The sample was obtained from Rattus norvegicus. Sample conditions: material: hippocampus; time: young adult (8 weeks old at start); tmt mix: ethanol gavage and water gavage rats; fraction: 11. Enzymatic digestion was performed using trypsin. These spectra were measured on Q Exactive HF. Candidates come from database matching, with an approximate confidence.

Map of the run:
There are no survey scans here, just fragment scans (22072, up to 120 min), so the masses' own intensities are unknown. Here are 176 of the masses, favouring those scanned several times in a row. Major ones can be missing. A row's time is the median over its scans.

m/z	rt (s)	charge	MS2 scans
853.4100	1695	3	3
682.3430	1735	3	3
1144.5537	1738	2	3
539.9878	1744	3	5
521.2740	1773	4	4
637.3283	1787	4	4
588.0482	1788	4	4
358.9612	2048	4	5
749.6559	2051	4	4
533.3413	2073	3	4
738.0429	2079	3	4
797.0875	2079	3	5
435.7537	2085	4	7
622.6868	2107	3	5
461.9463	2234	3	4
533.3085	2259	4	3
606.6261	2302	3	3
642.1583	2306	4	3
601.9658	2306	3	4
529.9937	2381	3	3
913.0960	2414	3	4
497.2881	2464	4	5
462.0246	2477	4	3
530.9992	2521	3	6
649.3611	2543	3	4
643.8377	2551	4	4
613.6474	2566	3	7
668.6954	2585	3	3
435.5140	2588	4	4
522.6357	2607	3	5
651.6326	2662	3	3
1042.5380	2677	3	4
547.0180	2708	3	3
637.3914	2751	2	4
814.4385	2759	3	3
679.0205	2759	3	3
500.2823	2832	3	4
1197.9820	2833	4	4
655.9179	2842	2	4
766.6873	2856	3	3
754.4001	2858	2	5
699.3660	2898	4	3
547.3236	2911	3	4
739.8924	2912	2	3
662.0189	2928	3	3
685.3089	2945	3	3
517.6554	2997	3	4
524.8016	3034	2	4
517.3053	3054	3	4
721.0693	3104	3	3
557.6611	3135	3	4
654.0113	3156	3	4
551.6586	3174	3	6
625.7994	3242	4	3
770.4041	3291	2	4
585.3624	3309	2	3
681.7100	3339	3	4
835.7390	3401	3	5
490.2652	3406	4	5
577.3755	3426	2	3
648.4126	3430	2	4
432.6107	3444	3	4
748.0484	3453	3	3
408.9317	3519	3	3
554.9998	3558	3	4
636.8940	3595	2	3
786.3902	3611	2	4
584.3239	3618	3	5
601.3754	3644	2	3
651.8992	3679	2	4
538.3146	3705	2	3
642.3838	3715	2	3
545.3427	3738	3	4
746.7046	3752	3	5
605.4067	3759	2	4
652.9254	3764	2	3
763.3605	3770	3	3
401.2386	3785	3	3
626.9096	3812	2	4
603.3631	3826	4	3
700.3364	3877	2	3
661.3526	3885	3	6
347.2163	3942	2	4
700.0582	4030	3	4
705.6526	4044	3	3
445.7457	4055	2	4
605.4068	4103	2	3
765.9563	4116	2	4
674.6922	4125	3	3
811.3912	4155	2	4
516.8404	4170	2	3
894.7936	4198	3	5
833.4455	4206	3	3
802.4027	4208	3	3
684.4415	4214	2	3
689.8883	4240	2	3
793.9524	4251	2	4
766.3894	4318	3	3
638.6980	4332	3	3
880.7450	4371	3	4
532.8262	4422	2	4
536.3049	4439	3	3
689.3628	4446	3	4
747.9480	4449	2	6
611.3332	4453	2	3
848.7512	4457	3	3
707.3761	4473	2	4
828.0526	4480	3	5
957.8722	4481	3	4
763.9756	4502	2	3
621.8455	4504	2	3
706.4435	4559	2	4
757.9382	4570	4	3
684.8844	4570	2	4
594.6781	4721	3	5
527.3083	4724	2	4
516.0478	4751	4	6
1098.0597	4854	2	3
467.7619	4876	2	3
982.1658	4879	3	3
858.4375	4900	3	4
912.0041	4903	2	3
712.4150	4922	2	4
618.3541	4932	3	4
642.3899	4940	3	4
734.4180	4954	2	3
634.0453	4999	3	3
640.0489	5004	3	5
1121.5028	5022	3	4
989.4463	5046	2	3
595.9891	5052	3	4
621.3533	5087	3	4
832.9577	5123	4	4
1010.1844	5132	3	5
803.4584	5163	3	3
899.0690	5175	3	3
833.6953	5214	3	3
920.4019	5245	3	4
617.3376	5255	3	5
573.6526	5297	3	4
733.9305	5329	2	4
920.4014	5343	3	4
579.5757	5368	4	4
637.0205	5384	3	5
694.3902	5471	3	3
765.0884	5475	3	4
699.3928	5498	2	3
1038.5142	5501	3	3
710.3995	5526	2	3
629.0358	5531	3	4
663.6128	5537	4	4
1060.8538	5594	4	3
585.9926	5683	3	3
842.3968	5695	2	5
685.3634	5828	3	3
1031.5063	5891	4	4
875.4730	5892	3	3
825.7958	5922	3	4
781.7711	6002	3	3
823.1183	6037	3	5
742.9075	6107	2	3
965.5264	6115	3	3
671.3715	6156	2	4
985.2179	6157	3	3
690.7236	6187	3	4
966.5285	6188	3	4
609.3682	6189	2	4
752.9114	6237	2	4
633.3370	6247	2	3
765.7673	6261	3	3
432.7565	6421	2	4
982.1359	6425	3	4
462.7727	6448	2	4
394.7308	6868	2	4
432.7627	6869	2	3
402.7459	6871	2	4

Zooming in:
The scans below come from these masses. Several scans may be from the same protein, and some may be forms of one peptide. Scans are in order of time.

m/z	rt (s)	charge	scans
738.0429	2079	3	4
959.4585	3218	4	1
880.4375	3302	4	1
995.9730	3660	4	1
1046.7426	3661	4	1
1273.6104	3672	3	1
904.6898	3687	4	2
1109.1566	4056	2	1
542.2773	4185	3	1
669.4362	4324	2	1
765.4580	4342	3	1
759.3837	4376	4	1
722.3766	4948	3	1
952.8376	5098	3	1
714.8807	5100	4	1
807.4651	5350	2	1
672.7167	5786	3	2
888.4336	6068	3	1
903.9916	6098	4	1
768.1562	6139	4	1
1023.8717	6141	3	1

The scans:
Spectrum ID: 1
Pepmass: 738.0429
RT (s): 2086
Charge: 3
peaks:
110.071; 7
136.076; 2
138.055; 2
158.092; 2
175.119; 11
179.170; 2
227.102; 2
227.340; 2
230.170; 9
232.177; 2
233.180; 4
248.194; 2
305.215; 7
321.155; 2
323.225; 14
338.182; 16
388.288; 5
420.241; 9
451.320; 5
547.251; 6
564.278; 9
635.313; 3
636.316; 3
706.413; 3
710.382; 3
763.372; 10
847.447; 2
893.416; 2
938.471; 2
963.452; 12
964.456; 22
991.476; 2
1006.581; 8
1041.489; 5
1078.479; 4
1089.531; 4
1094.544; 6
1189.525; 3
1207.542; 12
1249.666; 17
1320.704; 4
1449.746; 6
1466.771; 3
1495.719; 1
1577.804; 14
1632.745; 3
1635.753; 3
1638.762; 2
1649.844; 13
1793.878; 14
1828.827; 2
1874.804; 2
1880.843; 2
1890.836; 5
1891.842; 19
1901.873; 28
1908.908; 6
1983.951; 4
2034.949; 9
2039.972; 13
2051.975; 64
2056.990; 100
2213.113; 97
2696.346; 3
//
Interpreted peaks:
175.119,y1
338.182,y2
564.278,y4
635.313,y5
763.372,y6
963.452,y8
1078.479,y9
1006.581,b4
1249.666,b6
1320.704,b7
1449.746,b8
1577.804,b9
158.092,y1-NH3
321.155,y2-NH3
547.251,y4-NH3
136.076,imm(Y)
305.215,cleaved tag
Top candidate: (tmtpro)-N(-nh3)GK(tmtpro)DQDAEQAPEYR (confidence 0.60); alternatively (tmtpro)-NGK(tmtpro)DQ(-nh3)DAEQAPEYR (confidence 0.15); alternatively something unlisted (confidence 0.25)
The doubt is over which residue is modified.

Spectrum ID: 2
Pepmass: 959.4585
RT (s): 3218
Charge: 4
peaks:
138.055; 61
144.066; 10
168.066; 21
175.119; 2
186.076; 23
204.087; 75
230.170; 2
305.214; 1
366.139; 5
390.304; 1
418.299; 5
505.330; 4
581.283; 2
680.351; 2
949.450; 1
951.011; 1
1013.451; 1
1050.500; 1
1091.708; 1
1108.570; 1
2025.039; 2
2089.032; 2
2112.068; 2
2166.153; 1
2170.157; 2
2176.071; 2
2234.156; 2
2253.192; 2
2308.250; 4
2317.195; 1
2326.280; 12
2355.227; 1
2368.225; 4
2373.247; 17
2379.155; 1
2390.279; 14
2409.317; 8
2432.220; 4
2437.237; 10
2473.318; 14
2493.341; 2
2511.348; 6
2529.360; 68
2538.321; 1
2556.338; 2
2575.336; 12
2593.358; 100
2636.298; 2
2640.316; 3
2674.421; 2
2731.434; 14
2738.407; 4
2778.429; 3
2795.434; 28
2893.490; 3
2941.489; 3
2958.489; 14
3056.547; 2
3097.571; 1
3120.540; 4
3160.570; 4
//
Interpreted peaks:
175.119,y1
581.283,y4
680.351,y5
1013.451,y8
418.299,b1
505.330,b2
1091.708,b5
949.450,y8-CH4SO
1050.500,y9-CH4SO
390.304,a1
138.055,oxonium HexNAc fragment
144.066,oxonium HexNAc fragment
168.066,oxonium HexNAc-2H2O
186.076,oxonium HexNAc-H2O
204.087,oxonium HexNAc
366.139,oxonium HexHexNAc
2390.279,Y0
2593.358,Y1
2958.489,Y3
3120.540,Y4
305.214,cleaved tag
Top candidate: (tmtpro)-ISPGK(tmtpro)NATGM(ox)EVGWYR, glycosylated (about 1445 Da of glycan, composition uncertain) (confidence 0.90)

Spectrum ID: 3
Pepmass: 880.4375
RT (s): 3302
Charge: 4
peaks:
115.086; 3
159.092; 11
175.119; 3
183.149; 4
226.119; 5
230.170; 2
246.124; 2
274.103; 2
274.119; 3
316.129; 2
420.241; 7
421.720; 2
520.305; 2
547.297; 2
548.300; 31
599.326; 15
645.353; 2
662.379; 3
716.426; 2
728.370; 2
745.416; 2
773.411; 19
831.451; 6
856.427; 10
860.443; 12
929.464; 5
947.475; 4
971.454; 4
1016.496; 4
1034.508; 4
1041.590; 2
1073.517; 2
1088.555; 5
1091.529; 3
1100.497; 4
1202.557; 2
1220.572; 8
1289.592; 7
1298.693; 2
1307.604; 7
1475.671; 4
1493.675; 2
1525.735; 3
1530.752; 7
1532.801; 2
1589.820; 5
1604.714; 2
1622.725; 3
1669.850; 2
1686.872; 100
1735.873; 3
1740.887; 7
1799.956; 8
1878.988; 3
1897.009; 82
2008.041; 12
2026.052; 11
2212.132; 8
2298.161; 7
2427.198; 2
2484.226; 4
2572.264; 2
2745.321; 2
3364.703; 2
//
Interpreted peaks:
175.119,y1
599.326,y5
728.370,y6
856.427,y7
971.454,y8
1100.497,y9
1532.801,y10
1589.820,y11
1686.872,y12
1799.956,y13
1897.009,y14
2026.052,y15
2212.132,y16
2572.264,y20
420.241,b1
548.300,b2
645.353,b3
773.411,b4
860.443,b5
947.475,b6
1034.508,b7
1091.529,b8
1220.572,b9
1307.604,b10
1493.675,b11
1622.725,b12
1669.850,y12-NH3
1878.988,y14-H2O
2008.041,y15-H2O
929.464,b6-H2O
1016.496,b7-H2O
1073.517,b8-H2O
1202.557,b9-H2O
1289.592,b10-H2O
1475.671,b11-H2O
1604.714,b12-H2O
520.305,a2
745.416,a4
226.119,int(QP)
246.124,int(SW-CO)
274.103,int(SGE)
274.119,int(SW)
316.129,int(WE)
716.426,int(PGK(tmtpro)E)
831.451,int(PGK(tmtpro)ED)
159.092,imm(W)
Top candidate: (tmtpro)-DQPQSSSGESWEPLPGK(tmtpro)EDQEPQQAR (confidence 0.99)

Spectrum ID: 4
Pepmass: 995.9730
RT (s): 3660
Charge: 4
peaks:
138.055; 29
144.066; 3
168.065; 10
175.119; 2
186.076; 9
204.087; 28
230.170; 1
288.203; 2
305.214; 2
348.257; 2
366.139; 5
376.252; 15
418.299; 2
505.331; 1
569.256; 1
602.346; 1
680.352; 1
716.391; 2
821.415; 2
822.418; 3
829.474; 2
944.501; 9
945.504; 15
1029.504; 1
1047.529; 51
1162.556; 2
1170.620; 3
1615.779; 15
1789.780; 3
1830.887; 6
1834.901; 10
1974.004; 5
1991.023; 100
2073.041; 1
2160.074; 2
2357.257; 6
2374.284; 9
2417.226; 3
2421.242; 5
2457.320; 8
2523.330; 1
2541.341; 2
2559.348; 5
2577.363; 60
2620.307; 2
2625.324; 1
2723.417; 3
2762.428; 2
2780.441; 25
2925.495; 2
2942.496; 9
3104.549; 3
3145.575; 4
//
Interpreted peaks:
175.119,y1
680.352,y5
418.299,b1
505.331,b2
138.055,oxonium HexNAc fragment
144.066,oxonium HexNAc fragment
168.065,oxonium HexNAc-2H2O
186.076,oxonium HexNAc-H2O
204.087,oxonium HexNAc
366.139,oxonium HexHexNAc
2374.284,Y0
2577.363,Y1
2723.417,Y1+Fuc
2780.441,Y2
2942.496,Y3
3104.549,Y4
305.214,cleaved tag
Top candidate: (tmtpro)-ISPGK(tmtpro)N(HexNAc4Hex4Fuc1)ATGMEVGWYR (confidence 0.90)

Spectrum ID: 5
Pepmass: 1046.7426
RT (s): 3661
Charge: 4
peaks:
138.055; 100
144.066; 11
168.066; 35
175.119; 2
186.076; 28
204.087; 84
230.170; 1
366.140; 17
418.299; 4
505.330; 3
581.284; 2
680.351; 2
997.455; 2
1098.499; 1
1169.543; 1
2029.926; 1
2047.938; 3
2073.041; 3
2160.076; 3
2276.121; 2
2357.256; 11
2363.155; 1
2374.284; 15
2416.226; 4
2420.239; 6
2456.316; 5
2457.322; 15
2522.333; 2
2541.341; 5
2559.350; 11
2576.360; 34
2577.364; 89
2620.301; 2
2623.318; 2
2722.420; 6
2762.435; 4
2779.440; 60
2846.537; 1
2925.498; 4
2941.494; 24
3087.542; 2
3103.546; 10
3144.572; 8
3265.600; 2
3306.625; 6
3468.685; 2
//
Interpreted peaks:
175.119,y1
581.284,y4
680.351,y5
997.455,y8
1098.499,y9
1169.543,y10
418.299,b1
505.330,b2
138.055,oxonium HexNAc fragment
144.066,oxonium HexNAc fragment
168.066,oxonium HexNAc-2H2O
186.076,oxonium HexNAc-H2O
204.087,oxonium HexNAc
366.140,oxonium HexHexNAc
2374.284,Y0
2577.364,Y1
Top candidate: (tmtpro)-ISPGK(tmtpro)N(HexNAc5Hex4Fuc1)ATGMEVGWYR (confidence 0.90)

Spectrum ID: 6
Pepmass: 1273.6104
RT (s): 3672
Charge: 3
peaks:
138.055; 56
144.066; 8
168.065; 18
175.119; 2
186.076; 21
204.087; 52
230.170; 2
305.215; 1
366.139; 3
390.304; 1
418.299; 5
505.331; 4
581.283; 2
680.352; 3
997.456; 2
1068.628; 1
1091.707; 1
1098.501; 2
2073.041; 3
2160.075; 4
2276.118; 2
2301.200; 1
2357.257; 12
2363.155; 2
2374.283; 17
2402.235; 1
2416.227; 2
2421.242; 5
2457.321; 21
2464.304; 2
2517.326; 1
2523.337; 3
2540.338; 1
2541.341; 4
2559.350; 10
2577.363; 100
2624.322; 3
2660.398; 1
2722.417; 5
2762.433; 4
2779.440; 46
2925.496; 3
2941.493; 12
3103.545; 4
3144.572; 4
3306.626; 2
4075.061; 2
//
Interpreted peaks:
175.119,y1
581.283,y4
680.352,y5
997.456,y8
1098.501,y9
418.299,b1
505.331,b2
1091.707,b5
390.304,a1
138.055,oxonium HexNAc fragment
144.066,oxonium HexNAc fragment
168.065,oxonium HexNAc-2H2O
186.076,oxonium HexNAc-H2O
204.087,oxonium HexNAc
366.139,oxonium HexHexNAc
2374.283,Y0
2577.363,Y1
305.215,cleaved tag
Top candidate: (tmtpro)-ISPGK(tmtpro)NATGMEVGWYR plus an N-glycan near 1445 Da; its composition is open (confidence 0.90)

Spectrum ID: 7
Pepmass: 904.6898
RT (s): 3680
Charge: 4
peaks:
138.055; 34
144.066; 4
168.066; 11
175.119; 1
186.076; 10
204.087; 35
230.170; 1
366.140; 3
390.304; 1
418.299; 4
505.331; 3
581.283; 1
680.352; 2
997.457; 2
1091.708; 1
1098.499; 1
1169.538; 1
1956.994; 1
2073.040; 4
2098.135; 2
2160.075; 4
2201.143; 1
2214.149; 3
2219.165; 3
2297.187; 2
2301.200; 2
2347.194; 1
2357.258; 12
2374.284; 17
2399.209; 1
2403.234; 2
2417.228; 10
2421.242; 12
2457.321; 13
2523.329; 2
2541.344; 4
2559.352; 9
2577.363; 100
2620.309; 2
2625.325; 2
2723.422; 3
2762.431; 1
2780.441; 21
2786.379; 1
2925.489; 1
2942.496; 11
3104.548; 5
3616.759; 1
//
Interpreted peaks:
175.119,y1
581.283,y4
680.352,y5
997.457,y8
1098.499,y9
1169.538,y10
1956.994,y15
418.299,b1
505.331,b2
1091.708,b5
390.304,a1
138.055,oxonium HexNAc fragment
144.066,oxonium HexNAc fragment
168.066,oxonium HexNAc-2H2O
186.076,oxonium HexNAc-H2O
204.087,oxonium HexNAc
366.140,oxonium HexHexNAc
2374.284,Y0
2577.363,Y1
2723.422,Y1+Fuc
2780.441,Y2
2942.496,Y3
3104.548,Y4
Top candidate: (tmtpro)-ISPGK(tmtpro)N(HexNAc3Hex3Fuc1)ATGMEVGWYR (confidence 0.90)

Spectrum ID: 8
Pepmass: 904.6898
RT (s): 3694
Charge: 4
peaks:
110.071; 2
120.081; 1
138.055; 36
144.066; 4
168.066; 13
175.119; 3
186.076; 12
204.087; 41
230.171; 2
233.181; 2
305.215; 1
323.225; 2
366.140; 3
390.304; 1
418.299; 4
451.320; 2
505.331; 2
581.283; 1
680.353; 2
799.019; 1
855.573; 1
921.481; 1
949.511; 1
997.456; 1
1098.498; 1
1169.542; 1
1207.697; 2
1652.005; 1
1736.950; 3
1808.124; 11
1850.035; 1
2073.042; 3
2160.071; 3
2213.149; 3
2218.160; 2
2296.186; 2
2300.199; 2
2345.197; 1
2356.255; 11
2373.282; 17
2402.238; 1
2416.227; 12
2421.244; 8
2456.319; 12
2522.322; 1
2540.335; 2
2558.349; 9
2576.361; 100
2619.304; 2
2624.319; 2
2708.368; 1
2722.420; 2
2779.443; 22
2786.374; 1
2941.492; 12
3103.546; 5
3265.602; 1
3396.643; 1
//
Interpreted peaks: no ion series assigned
Top candidate: unidentified

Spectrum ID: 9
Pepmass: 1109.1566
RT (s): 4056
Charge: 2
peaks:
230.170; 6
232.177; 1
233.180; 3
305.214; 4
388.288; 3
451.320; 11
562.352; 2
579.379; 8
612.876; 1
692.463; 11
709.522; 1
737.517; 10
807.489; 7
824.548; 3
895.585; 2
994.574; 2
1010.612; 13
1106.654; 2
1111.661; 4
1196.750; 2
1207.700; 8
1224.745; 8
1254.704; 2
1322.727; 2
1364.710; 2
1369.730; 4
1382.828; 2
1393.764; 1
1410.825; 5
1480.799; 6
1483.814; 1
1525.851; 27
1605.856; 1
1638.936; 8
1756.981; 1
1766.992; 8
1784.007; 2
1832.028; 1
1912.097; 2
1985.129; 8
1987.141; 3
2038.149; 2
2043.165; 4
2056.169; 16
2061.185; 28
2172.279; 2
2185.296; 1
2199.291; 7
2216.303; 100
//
Interpreted peaks:
451.320,y1
579.379,y2
692.463,y3
807.489,y4
1106.654,y6
1207.700,y7
1322.727,y8
1393.764,y9
1480.799,y10
737.517,b1
824.548,b2
895.585,b3
1010.612,b4
1111.661,b5
1224.745,b6
612.876,b6++
1410.825,b7
1525.851,b8
1638.936,b9
1766.992,b10
562.352,y2-NH3
709.522,a1
1196.750,a6
1382.828,a7
305.214,cleaved tag
Top candidate: (tmtpro)-K(tmtpro)SADTLWDIQK(tmtpro) (confidence 0.99)

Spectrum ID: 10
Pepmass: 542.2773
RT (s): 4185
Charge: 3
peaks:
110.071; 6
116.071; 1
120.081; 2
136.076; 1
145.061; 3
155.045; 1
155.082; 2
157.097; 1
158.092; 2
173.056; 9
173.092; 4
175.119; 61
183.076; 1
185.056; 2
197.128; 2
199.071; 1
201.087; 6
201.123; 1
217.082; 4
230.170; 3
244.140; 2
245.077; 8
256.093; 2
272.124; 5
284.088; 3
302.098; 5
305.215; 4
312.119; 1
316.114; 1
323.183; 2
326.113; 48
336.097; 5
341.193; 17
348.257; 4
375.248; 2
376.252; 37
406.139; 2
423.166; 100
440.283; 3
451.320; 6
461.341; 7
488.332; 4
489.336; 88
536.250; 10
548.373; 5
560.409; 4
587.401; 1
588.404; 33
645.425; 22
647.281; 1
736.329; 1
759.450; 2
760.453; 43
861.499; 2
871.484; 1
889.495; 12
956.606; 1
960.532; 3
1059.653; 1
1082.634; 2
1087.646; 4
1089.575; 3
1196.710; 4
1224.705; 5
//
Interpreted peaks:
175.119,y1
326.113,y2
423.166,y3
536.250,y4
736.329,y6
376.252,b1
489.336,b2
588.404,b3
645.425,b4
760.453,b5
889.495,b6
960.532,b7
1089.575,b8
158.092,y1-NH3
155.045,y2-NH3++
406.139,y3-NH3
647.281,y5-H2O
871.484,b6-H2O
348.257,a1
461.341,a2
560.409,a3
861.499,a6
145.061,int(GD-CO)
157.097,int(VG)
173.056,int(GD)
173.092,int(EA-CO)
183.076,int(EA-H2O)
201.087,int(EA)
217.082,int(DE-CO)
245.077,int(DE)
272.124,int(VGD)
284.088,int(GDE-H2O)
302.098,int(GDE)
316.114,int(DEA)
305.215,cleaved tag
Top candidate: (tmtpro)-ALVGDEAELPC(triox)R (confidence 0.90)

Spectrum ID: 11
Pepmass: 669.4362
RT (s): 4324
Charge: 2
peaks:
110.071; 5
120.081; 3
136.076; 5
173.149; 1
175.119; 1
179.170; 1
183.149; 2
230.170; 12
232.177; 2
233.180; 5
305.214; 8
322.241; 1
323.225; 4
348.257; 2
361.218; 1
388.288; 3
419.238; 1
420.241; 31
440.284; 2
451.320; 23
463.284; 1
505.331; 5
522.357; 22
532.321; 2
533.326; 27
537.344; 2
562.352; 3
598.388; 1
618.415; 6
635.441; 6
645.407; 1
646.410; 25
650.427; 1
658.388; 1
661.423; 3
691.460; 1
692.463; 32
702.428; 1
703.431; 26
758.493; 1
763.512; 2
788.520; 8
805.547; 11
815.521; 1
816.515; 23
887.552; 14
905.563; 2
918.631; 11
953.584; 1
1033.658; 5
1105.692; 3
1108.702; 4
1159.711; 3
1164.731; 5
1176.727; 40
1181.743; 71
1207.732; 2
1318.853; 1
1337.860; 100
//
Interpreted peaks:
451.320,y1
522.357,y2
635.441,y3
692.463,y4
805.547,y5
918.631,y6
420.241,b1
533.326,b2
646.410,b3
703.431,b4
816.515,b5
887.552,b6
788.520,y5-NH3
505.331,a2
618.415,a3
1337.860,p
305.214,cleaved tag
Top candidate: (tmtpro)-DLIGIAK(tmtpro) (confidence 0.99)

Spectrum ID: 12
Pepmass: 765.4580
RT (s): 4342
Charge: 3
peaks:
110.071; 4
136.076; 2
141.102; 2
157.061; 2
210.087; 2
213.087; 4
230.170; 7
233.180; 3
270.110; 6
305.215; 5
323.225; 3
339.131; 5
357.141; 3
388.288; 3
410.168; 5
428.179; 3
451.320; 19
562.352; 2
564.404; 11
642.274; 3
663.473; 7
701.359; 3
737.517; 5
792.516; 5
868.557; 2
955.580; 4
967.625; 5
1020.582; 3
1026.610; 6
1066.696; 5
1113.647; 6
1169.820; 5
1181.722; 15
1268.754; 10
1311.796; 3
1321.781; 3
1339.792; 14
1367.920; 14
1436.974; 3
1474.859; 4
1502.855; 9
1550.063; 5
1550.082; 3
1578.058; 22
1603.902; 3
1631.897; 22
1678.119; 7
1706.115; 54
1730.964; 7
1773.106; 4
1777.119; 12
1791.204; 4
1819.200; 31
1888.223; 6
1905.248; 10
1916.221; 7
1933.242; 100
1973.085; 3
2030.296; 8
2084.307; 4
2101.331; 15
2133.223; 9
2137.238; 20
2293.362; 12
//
Interpreted peaks:
451.320,y1
564.404,y2
663.473,y3
792.516,y4
955.580,y5
1026.610,y6
1113.647,y7
737.517,b1
868.557,b2
967.625,b3
1066.696,b4
1181.722,b5
1268.754,b6
1339.792,b7
1502.855,b8
1631.897,b9
1730.964,b10
1321.781,b7-H2O
1311.796,a7
1474.859,a8
1603.902,a9
136.076,imm(Y)
305.215,cleaved tag
Top candidate: (tmtpro)-K(tmtpro)MVVDSAYEVIK(tmtpro) (confidence 0.99)

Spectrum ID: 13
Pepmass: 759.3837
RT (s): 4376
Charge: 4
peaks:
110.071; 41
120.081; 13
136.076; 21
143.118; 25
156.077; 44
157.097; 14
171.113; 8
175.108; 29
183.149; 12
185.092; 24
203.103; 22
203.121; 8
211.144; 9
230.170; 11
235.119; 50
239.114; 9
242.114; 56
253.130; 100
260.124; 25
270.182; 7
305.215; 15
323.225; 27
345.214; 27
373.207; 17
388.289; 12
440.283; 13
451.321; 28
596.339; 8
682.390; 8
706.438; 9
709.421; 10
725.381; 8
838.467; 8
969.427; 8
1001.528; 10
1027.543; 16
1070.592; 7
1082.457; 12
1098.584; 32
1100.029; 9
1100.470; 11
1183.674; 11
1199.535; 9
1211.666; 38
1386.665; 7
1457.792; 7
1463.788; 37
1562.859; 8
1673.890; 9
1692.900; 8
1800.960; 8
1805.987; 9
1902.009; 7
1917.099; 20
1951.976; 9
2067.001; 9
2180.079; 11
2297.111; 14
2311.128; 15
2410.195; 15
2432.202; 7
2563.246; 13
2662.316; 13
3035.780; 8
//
Interpreted peaks: no ion series assigned
Top candidate: no reliable match

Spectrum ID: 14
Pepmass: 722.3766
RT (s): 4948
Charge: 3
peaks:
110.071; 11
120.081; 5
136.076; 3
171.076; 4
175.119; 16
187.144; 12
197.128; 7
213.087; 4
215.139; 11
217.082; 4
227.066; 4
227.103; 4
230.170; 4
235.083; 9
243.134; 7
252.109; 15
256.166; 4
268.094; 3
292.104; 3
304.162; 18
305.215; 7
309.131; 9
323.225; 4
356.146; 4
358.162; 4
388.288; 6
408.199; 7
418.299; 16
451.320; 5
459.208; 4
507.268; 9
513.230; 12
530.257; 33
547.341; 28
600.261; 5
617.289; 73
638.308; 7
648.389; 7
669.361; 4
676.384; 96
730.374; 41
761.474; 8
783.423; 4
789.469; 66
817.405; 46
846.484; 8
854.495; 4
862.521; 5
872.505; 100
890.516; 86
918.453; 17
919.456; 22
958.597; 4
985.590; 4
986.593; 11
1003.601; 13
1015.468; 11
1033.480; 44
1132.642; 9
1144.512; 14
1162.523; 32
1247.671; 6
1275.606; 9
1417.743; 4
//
Interpreted peaks:
175.119,y1
304.162,y2
530.257,y4
617.289,y5
730.374,y6
817.405,y7
918.453,y8
1033.480,y9
1162.523,y10
1275.606,y11
638.308,y11++
418.299,b1
547.341,b2
676.384,b3
789.469,b4
890.516,b5
1003.601,b6
1132.642,b7
1247.671,b8
513.230,y4-NH3
600.261,y5-NH3
1015.468,y9-H2O
1144.512,y10-H2O
872.505,b5-H2O
985.590,b6-H2O
1417.743,b10-H2O
648.389,a3
761.474,a4
862.521,a5
187.144,int(LT-CO)
197.128,int(LT-H2O)
215.139,int(LT)
217.082,int(DT)
227.103,int(PE)
243.134,int(EL)
356.146,int(PEE)
358.162,int(LED)
459.208,int(TLED)
305.215,cleaved tag
Top candidate: (tmtpro)-LEELTLEDTSISPEER (confidence 0.99)

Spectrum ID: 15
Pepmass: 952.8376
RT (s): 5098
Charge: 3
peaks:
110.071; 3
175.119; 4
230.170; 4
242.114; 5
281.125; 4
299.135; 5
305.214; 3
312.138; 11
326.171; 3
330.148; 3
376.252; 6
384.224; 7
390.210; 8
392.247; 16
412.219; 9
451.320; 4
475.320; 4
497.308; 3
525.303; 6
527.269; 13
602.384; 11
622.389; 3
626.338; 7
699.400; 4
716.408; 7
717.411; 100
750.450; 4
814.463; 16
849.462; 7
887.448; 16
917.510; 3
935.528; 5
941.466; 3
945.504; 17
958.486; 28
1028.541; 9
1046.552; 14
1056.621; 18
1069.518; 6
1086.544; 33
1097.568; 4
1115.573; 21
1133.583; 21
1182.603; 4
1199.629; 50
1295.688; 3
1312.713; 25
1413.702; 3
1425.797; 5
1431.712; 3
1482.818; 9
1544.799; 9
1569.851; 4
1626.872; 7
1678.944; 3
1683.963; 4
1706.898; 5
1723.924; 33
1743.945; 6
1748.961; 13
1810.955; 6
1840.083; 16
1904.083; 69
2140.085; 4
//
Interpreted peaks:
175.119,y1
390.210,y3
527.269,y4
626.338,y5
887.448,y7
958.486,y8
1086.544,y9
1199.629,y10
1312.713,y11
1425.797,y12
1482.818,y13
1569.851,y14
1626.872,y15
1723.924,y16
1810.955,y17
2140.085,y20
392.247,b1
602.384,b3
717.411,b4
814.463,b5
945.504,b6
1046.552,b7
1133.583,b8
1431.712,b12
1544.799,b13
941.466,y8-NH3
1069.518,y9-NH3
1182.603,y10-NH3
1295.688,y11-NH3
1706.898,y16-NH3
699.400,b4-H2O
1028.541,b7-H2O
1115.573,b8-H2O
1413.702,b12-H2O
917.510,a6
242.114,int(SPG)
299.135,int(PGSG)
312.138,int(PMT-H2O)
326.171,int(PLD)
330.148,int(PMT)
412.219,int(PGSGL)
525.303,int(PGSGLI)
110.071,imm(H)
305.214,cleaved tag
Top candidate: (tmtpro)-SPLDPMTSPGSGLILQANFVHSQR (confidence 0.99)

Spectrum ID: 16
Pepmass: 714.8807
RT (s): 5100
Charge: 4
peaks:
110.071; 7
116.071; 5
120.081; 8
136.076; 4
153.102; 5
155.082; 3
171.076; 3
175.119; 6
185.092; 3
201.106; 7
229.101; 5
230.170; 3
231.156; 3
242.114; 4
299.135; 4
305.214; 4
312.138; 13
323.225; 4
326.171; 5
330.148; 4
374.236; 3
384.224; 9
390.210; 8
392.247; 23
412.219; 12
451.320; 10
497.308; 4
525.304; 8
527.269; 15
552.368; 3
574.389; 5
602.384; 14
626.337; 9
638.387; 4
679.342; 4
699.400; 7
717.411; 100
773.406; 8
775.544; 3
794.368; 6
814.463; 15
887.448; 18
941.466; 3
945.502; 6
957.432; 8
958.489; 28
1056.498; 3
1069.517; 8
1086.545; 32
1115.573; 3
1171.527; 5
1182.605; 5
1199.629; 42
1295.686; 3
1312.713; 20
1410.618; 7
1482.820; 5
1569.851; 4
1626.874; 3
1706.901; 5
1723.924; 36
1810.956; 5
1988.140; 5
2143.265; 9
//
Same neutral mass as scan 15, in a different charge state and at about the same time. Shared peaks include scan 15's y9, y10, y11, y13, y14, y15, y16 and y17.
Interpreted peaks:
175.119,y1
390.210,y3
527.269,y4
626.337,y5
773.406,y6
887.448,y7
958.489,y8
1086.545,y9
1199.629,y10
1312.713,y11
1482.820,y13
1569.851,y14
1626.874,y15
1723.924,y16
1810.956,y17
392.247,b1
602.384,b3
717.411,b4
814.463,b5
945.502,b6
941.466,y8-NH3
1069.517,y9-NH3
1182.605,y10-NH3
1295.686,y11-NH3
1706.901,y16-NH3
699.400,b4-H2O
1115.573,b8-H2O
574.389,a3
155.082,int(PG)
185.092,int(SP)
201.106,int(PM-CO)
229.101,int(PM)
242.114,int(SPG)
299.135,int(PGSG)
312.138,int(PMT-H2O)
326.171,int(PLD)
330.148,int(PMT)
412.219,int(PGSGL)
525.304,int(PGSGLI)
110.071,imm(H)
120.081,imm(F)
305.214,cleaved tag
Top candidate: (tmtpro)-SPLDPMTSPGSGLILQANFVHSQR (confidence 0.99)

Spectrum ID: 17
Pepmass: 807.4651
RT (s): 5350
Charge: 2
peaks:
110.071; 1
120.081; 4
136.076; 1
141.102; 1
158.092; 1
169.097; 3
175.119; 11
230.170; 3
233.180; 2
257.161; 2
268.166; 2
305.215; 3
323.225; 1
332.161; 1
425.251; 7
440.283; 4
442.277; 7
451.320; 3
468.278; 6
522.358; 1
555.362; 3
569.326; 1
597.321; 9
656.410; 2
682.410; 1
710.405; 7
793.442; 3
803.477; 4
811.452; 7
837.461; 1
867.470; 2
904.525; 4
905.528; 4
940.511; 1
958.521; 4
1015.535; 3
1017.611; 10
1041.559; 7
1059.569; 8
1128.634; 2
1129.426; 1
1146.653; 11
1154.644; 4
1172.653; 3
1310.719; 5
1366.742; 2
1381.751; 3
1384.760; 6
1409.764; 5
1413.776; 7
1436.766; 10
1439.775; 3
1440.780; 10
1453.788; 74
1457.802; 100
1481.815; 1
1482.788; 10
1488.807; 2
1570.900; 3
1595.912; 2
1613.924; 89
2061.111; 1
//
Interpreted peaks:
175.119,y1
442.277,y4
555.362,y5
656.410,y6
803.477,y7
904.525,y8
1017.611,y9
1146.653,y10
468.278,b1
597.321,b2
710.405,b3
811.452,b4
958.521,b5
1059.569,b6
1172.653,b7
158.092,y1-NH3
257.161,y2-NH3
425.251,y4-NH3
1128.634,y10-H2O
793.442,b4-H2O
940.511,b5-H2O
1041.559,b6-H2O
1154.644,b7-H2O
440.283,a1
569.326,a2
682.410,a3
1613.924,p
268.166,int(PAV)
120.081,imm(F)
136.076,imm(Y)
305.215,cleaved tag
Top candidate: (tmtpro)-YEITFTLPAVR (confidence 0.99)

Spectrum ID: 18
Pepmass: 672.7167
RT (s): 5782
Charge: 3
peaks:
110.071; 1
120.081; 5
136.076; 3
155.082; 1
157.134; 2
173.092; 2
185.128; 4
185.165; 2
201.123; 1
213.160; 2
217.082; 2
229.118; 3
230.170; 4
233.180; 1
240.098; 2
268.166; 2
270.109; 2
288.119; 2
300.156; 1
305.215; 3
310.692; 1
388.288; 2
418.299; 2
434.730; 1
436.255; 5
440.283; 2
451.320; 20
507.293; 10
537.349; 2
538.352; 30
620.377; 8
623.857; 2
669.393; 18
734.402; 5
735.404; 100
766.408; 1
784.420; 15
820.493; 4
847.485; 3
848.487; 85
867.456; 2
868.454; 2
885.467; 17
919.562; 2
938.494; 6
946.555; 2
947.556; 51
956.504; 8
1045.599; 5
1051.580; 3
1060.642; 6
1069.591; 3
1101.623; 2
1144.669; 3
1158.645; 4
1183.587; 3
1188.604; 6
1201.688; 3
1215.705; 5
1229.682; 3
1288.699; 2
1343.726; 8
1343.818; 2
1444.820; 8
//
Interpreted peaks:
451.320,y1
538.352,y2
669.393,y3
784.420,y4
885.467,y5
956.504,y6
1069.591,y7
436.255,b1
507.293,b2
620.377,b3
735.404,b4
848.487,b5
947.556,b6
1060.642,b7
766.408,y4-H2O
867.456,y5-H2O
938.494,y6-H2O
1051.580,y7-H2O
820.493,a5
919.562,a6
155.082,int(AT-H2O)
157.134,int(AI-CO)
173.092,int(AT)
185.128,int(AI)
185.165,int(IV-CO)
201.123,int(ID-CO)
213.160,int(IV)
217.082,int(TD)
229.118,int(ID)
270.109,int(ATD-H2O)
288.119,int(ATD)
300.156,int(AID)
305.215,cleaved tag
Top candidate: (tmtpro)-MAIDIVLATDMSK(tmtpro) (confidence 0.99)

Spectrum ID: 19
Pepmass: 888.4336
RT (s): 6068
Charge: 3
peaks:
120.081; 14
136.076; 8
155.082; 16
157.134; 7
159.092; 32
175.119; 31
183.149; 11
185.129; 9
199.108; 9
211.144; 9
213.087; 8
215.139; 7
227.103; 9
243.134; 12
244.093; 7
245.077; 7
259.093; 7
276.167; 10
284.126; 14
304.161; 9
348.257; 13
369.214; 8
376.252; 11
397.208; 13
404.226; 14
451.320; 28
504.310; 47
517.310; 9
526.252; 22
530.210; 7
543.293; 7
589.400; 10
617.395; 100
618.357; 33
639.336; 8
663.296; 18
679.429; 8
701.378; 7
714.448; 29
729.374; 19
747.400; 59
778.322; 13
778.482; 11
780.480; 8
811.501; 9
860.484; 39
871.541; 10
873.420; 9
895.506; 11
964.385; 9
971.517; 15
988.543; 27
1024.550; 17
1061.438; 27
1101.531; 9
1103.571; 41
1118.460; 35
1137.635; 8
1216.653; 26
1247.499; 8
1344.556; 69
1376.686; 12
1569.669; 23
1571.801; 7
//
Interpreted peaks:
175.119,y1
276.167,y2
404.226,y3
517.310,y4
618.357,y5
747.400,y6
860.484,y7
988.543,y8
1103.571,y9
1216.653,y10
1376.686,y11
185.129,b2
873.420,b8
1101.531,b10
971.517,y8-NH3
157.134,a2
159.092,imm(W)
Top candidate: LASETLEELDWC(cam)LDQLETLQTR (confidence 0.99)

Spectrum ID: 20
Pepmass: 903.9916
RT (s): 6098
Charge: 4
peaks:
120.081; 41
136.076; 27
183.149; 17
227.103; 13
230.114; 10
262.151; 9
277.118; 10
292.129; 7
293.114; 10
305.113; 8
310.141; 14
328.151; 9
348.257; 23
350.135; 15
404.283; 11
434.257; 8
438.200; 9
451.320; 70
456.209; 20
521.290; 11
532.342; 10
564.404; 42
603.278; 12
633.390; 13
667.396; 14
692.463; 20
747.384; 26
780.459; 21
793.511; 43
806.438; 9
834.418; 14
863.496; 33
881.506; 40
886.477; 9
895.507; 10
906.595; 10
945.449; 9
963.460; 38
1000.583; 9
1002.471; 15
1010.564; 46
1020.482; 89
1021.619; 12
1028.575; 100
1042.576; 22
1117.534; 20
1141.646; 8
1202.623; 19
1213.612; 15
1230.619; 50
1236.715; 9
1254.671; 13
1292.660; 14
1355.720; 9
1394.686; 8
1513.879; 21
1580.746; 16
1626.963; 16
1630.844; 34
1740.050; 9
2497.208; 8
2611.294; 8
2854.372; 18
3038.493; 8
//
Interpreted peaks:
451.320,y1
564.404,y2
692.463,y3
793.511,y4
906.595,y5
1021.619,y6
1236.715,y8
404.283,b1
532.342,b2
633.390,b3
780.459,b4
881.506,b5
1028.575,b6
1254.671,b8
1355.720,b9
1630.844,b11
863.496,b5-H2O
1010.564,b6-H2O
1000.583,a6
227.103,int(PE)
230.114,int(QT)
292.129,int(YQ)
310.141,int(PET-H2O)
328.151,int(PET)
456.209,int(PETQ)
603.278,int(PETQF)
120.081,imm(F)
136.076,imm(Y)
Top candidate: (tmtpro)-VQTFTFPETQFIAVTAYQNTDITQLK(tmtpro) (confidence 0.99)

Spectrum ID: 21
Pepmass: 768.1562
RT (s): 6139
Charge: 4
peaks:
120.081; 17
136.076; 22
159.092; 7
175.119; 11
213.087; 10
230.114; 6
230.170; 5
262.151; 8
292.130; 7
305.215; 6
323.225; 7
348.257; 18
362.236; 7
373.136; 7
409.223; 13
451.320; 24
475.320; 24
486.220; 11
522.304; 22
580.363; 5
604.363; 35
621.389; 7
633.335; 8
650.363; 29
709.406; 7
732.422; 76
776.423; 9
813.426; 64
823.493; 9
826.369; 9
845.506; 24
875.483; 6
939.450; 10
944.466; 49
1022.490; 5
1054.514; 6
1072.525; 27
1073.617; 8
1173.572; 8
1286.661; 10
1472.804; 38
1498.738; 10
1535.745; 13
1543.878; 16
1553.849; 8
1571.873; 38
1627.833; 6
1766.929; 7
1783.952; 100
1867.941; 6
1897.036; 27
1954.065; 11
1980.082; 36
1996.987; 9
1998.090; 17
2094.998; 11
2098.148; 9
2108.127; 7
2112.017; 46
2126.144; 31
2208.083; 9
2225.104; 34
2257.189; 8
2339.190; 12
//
Interpreted peaks:
175.119,y1
262.151,y2
409.223,y3
522.304,y4
650.363,y5
813.426,y6
944.466,y7
1072.525,y8
1173.572,y9
1286.661,y10
1498.738,y12
1867.941,y15
1996.987,y16
2112.017,y17
2225.104,y18
362.236,b1
475.320,b2
604.363,b3
732.422,b4
845.506,b5
1073.617,b7
1472.804,b10
1571.873,b11
1783.952,b13
1897.036,b14
1998.090,b15
2126.144,b16
2257.189,b17
633.335,y5-NH3
1054.514,y8-H2O
2094.998,y17-NH3
2208.083,y18-NH3
1553.849,b11-H2O
1766.929,b13-NH3
1980.082,b15-H2O
2108.127,b16-H2O
1543.878,a11
2098.148,a16
213.087,int(PD)
230.114,int(TQ)
292.130,int(YQ)
120.081,imm(F)
136.076,imm(Y)
305.215,cleaved tag
Top candidate: (tmtpro)-GLEQLLDENRVPDLTQMYQLFSR (confidence 0.99)

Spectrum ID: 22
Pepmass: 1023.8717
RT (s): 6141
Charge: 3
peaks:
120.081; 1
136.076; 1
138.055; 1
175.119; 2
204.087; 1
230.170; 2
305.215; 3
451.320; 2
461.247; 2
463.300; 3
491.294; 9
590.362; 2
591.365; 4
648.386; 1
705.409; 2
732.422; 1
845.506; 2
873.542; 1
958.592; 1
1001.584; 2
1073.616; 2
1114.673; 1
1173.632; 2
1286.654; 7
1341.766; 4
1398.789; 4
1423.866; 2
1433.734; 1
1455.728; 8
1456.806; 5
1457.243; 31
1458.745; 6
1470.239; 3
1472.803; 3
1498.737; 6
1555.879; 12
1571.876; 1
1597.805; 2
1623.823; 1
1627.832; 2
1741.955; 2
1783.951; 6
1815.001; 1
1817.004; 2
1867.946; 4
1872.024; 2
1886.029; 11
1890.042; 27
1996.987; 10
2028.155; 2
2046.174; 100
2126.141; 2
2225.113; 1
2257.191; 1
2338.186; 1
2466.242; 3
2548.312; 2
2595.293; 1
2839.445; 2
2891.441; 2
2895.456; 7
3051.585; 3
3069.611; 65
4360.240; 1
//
The same neutral mass as scan 21, in a different charge state and at about the same time. Recurring here: scan 21's b16, b17, y1, y10, y12, y15, y16 and y18.
Interpreted peaks:
175.119,y1
1286.654,y10
1498.737,y12
1597.805,y13
1867.946,y15
1996.987,y16
2225.113,y18
2338.186,y19
2466.242,y20
2595.293,y21
732.422,b4
845.506,b5
958.592,b6
1073.616,b7
1472.803,b10
1571.876,b11
1783.951,b13
2126.141,b16
2257.191,b17
2548.312,b19
3069.611,p
120.081,imm(F)
136.076,imm(Y)
305.215,cleaved tag
Top candidate: (tmtpro)-GLEQLLDENRVPDLTQMYQLFSR (confidence 0.99)

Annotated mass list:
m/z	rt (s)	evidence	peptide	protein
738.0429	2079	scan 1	(tmtpro)-N(-nh3)GK(tmtpro)DQDAEQAPEYR (uncertain)	Mog, if the peptide is right
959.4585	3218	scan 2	(tmtpro)-ISPGK(tmtpro)NATGM(ox)EVGWYR with an N-glycan of about 1445 Da, composition not settled	Mog
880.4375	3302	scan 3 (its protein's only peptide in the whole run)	(tmtpro)-DQPQSSSGESWEPLPGK(tmtpro)EDQEPQQAR	Pja1 (rests on one peptide)
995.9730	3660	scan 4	(tmtpro)-ISPGK(tmtpro)N(HexNAc4Hex4Fuc1)ATGMEVGWYR	Mog
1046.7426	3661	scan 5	(tmtpro)-ISPGK(tmtpro)N(HexNAc5Hex4Fuc1)ATGMEVGWYR	Mog
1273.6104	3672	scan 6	(tmtpro)-ISPGK(tmtpro)NATGMEVGWYR, glycosylated (about 1445 Da of glycan, composition uncertain)	Mog
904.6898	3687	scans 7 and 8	(tmtpro)-ISPGK(tmtpro)N(HexNAc3Hex3Fuc1)ATGMEVGWYR	Mog
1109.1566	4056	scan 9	(tmtpro)-K(tmtpro)SADTLWDIQK(tmtpro)	Ldhb
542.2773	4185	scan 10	(tmtpro)-ALVGDEAELPC(triox)R	Mog
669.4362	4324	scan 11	(tmtpro)-DLIGIAK(tmtpro)	Ddx46
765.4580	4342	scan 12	(tmtpro)-K(tmtpro)MVVDSAYEVIK(tmtpro)	Ldhb
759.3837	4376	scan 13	unknown	-
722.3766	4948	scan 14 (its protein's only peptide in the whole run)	(tmtpro)-LEELTLEDTSISPEER	Naa25 (rests on one peptide)
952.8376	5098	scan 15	(tmtpro)-SPLDPMTSPGSGLILQANFVHSQR	Pde4d
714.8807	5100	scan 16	(tmtpro)-SPLDPMTSPGSGLILQANFVHSQR	Pde4d
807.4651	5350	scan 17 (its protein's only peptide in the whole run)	(tmtpro)-YEITFTLPAVR	Adissp (rests on one peptide)
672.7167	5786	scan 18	(tmtpro)-MAIDIVLATDMSK(tmtpro)	Pde4d
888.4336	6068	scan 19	LASETLEELDWC(cam)LDQLETLQTR	Pde4d
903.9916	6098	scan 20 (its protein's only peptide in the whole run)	(tmtpro)-VQTFTFPETQFIAVTAYQNTDITQLK(tmtpro)	Tbr1 (rests on one peptide)
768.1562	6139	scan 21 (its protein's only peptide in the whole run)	(tmtpro)-GLEQLLDENRVPDLTQMYQLFSR	Cul4a (rests on one peptide)
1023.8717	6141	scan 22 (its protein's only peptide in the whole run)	(tmtpro)-GLEQLLDENRVPDLTQMYQLFSR	Cul4a (rests on one peptide)

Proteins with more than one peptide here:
- Scans 2, 4, 5, 6, 7 and 10: 2 peptides of Myelin-oligodendrocyte glycoprotein (Mog, Q63345). These scans cover residues 41-68 of its 245 residues. Scan 1 may belong here too.
- Scans 9 and 12: 2 peptides of L-lactate dehydrogenase B chain (Ldhb, P42123). These scans cover residues 233-244 and 319-329 of its 334 residues.
- Scans 15, 16, 18 and 19: 3 peptides of 3',5'-cyclic-AMP phosphodiesterase 4D (Pde4d, P14270). These scans cover residues 159-182, 271-292 and 560-572 of its 803 residues.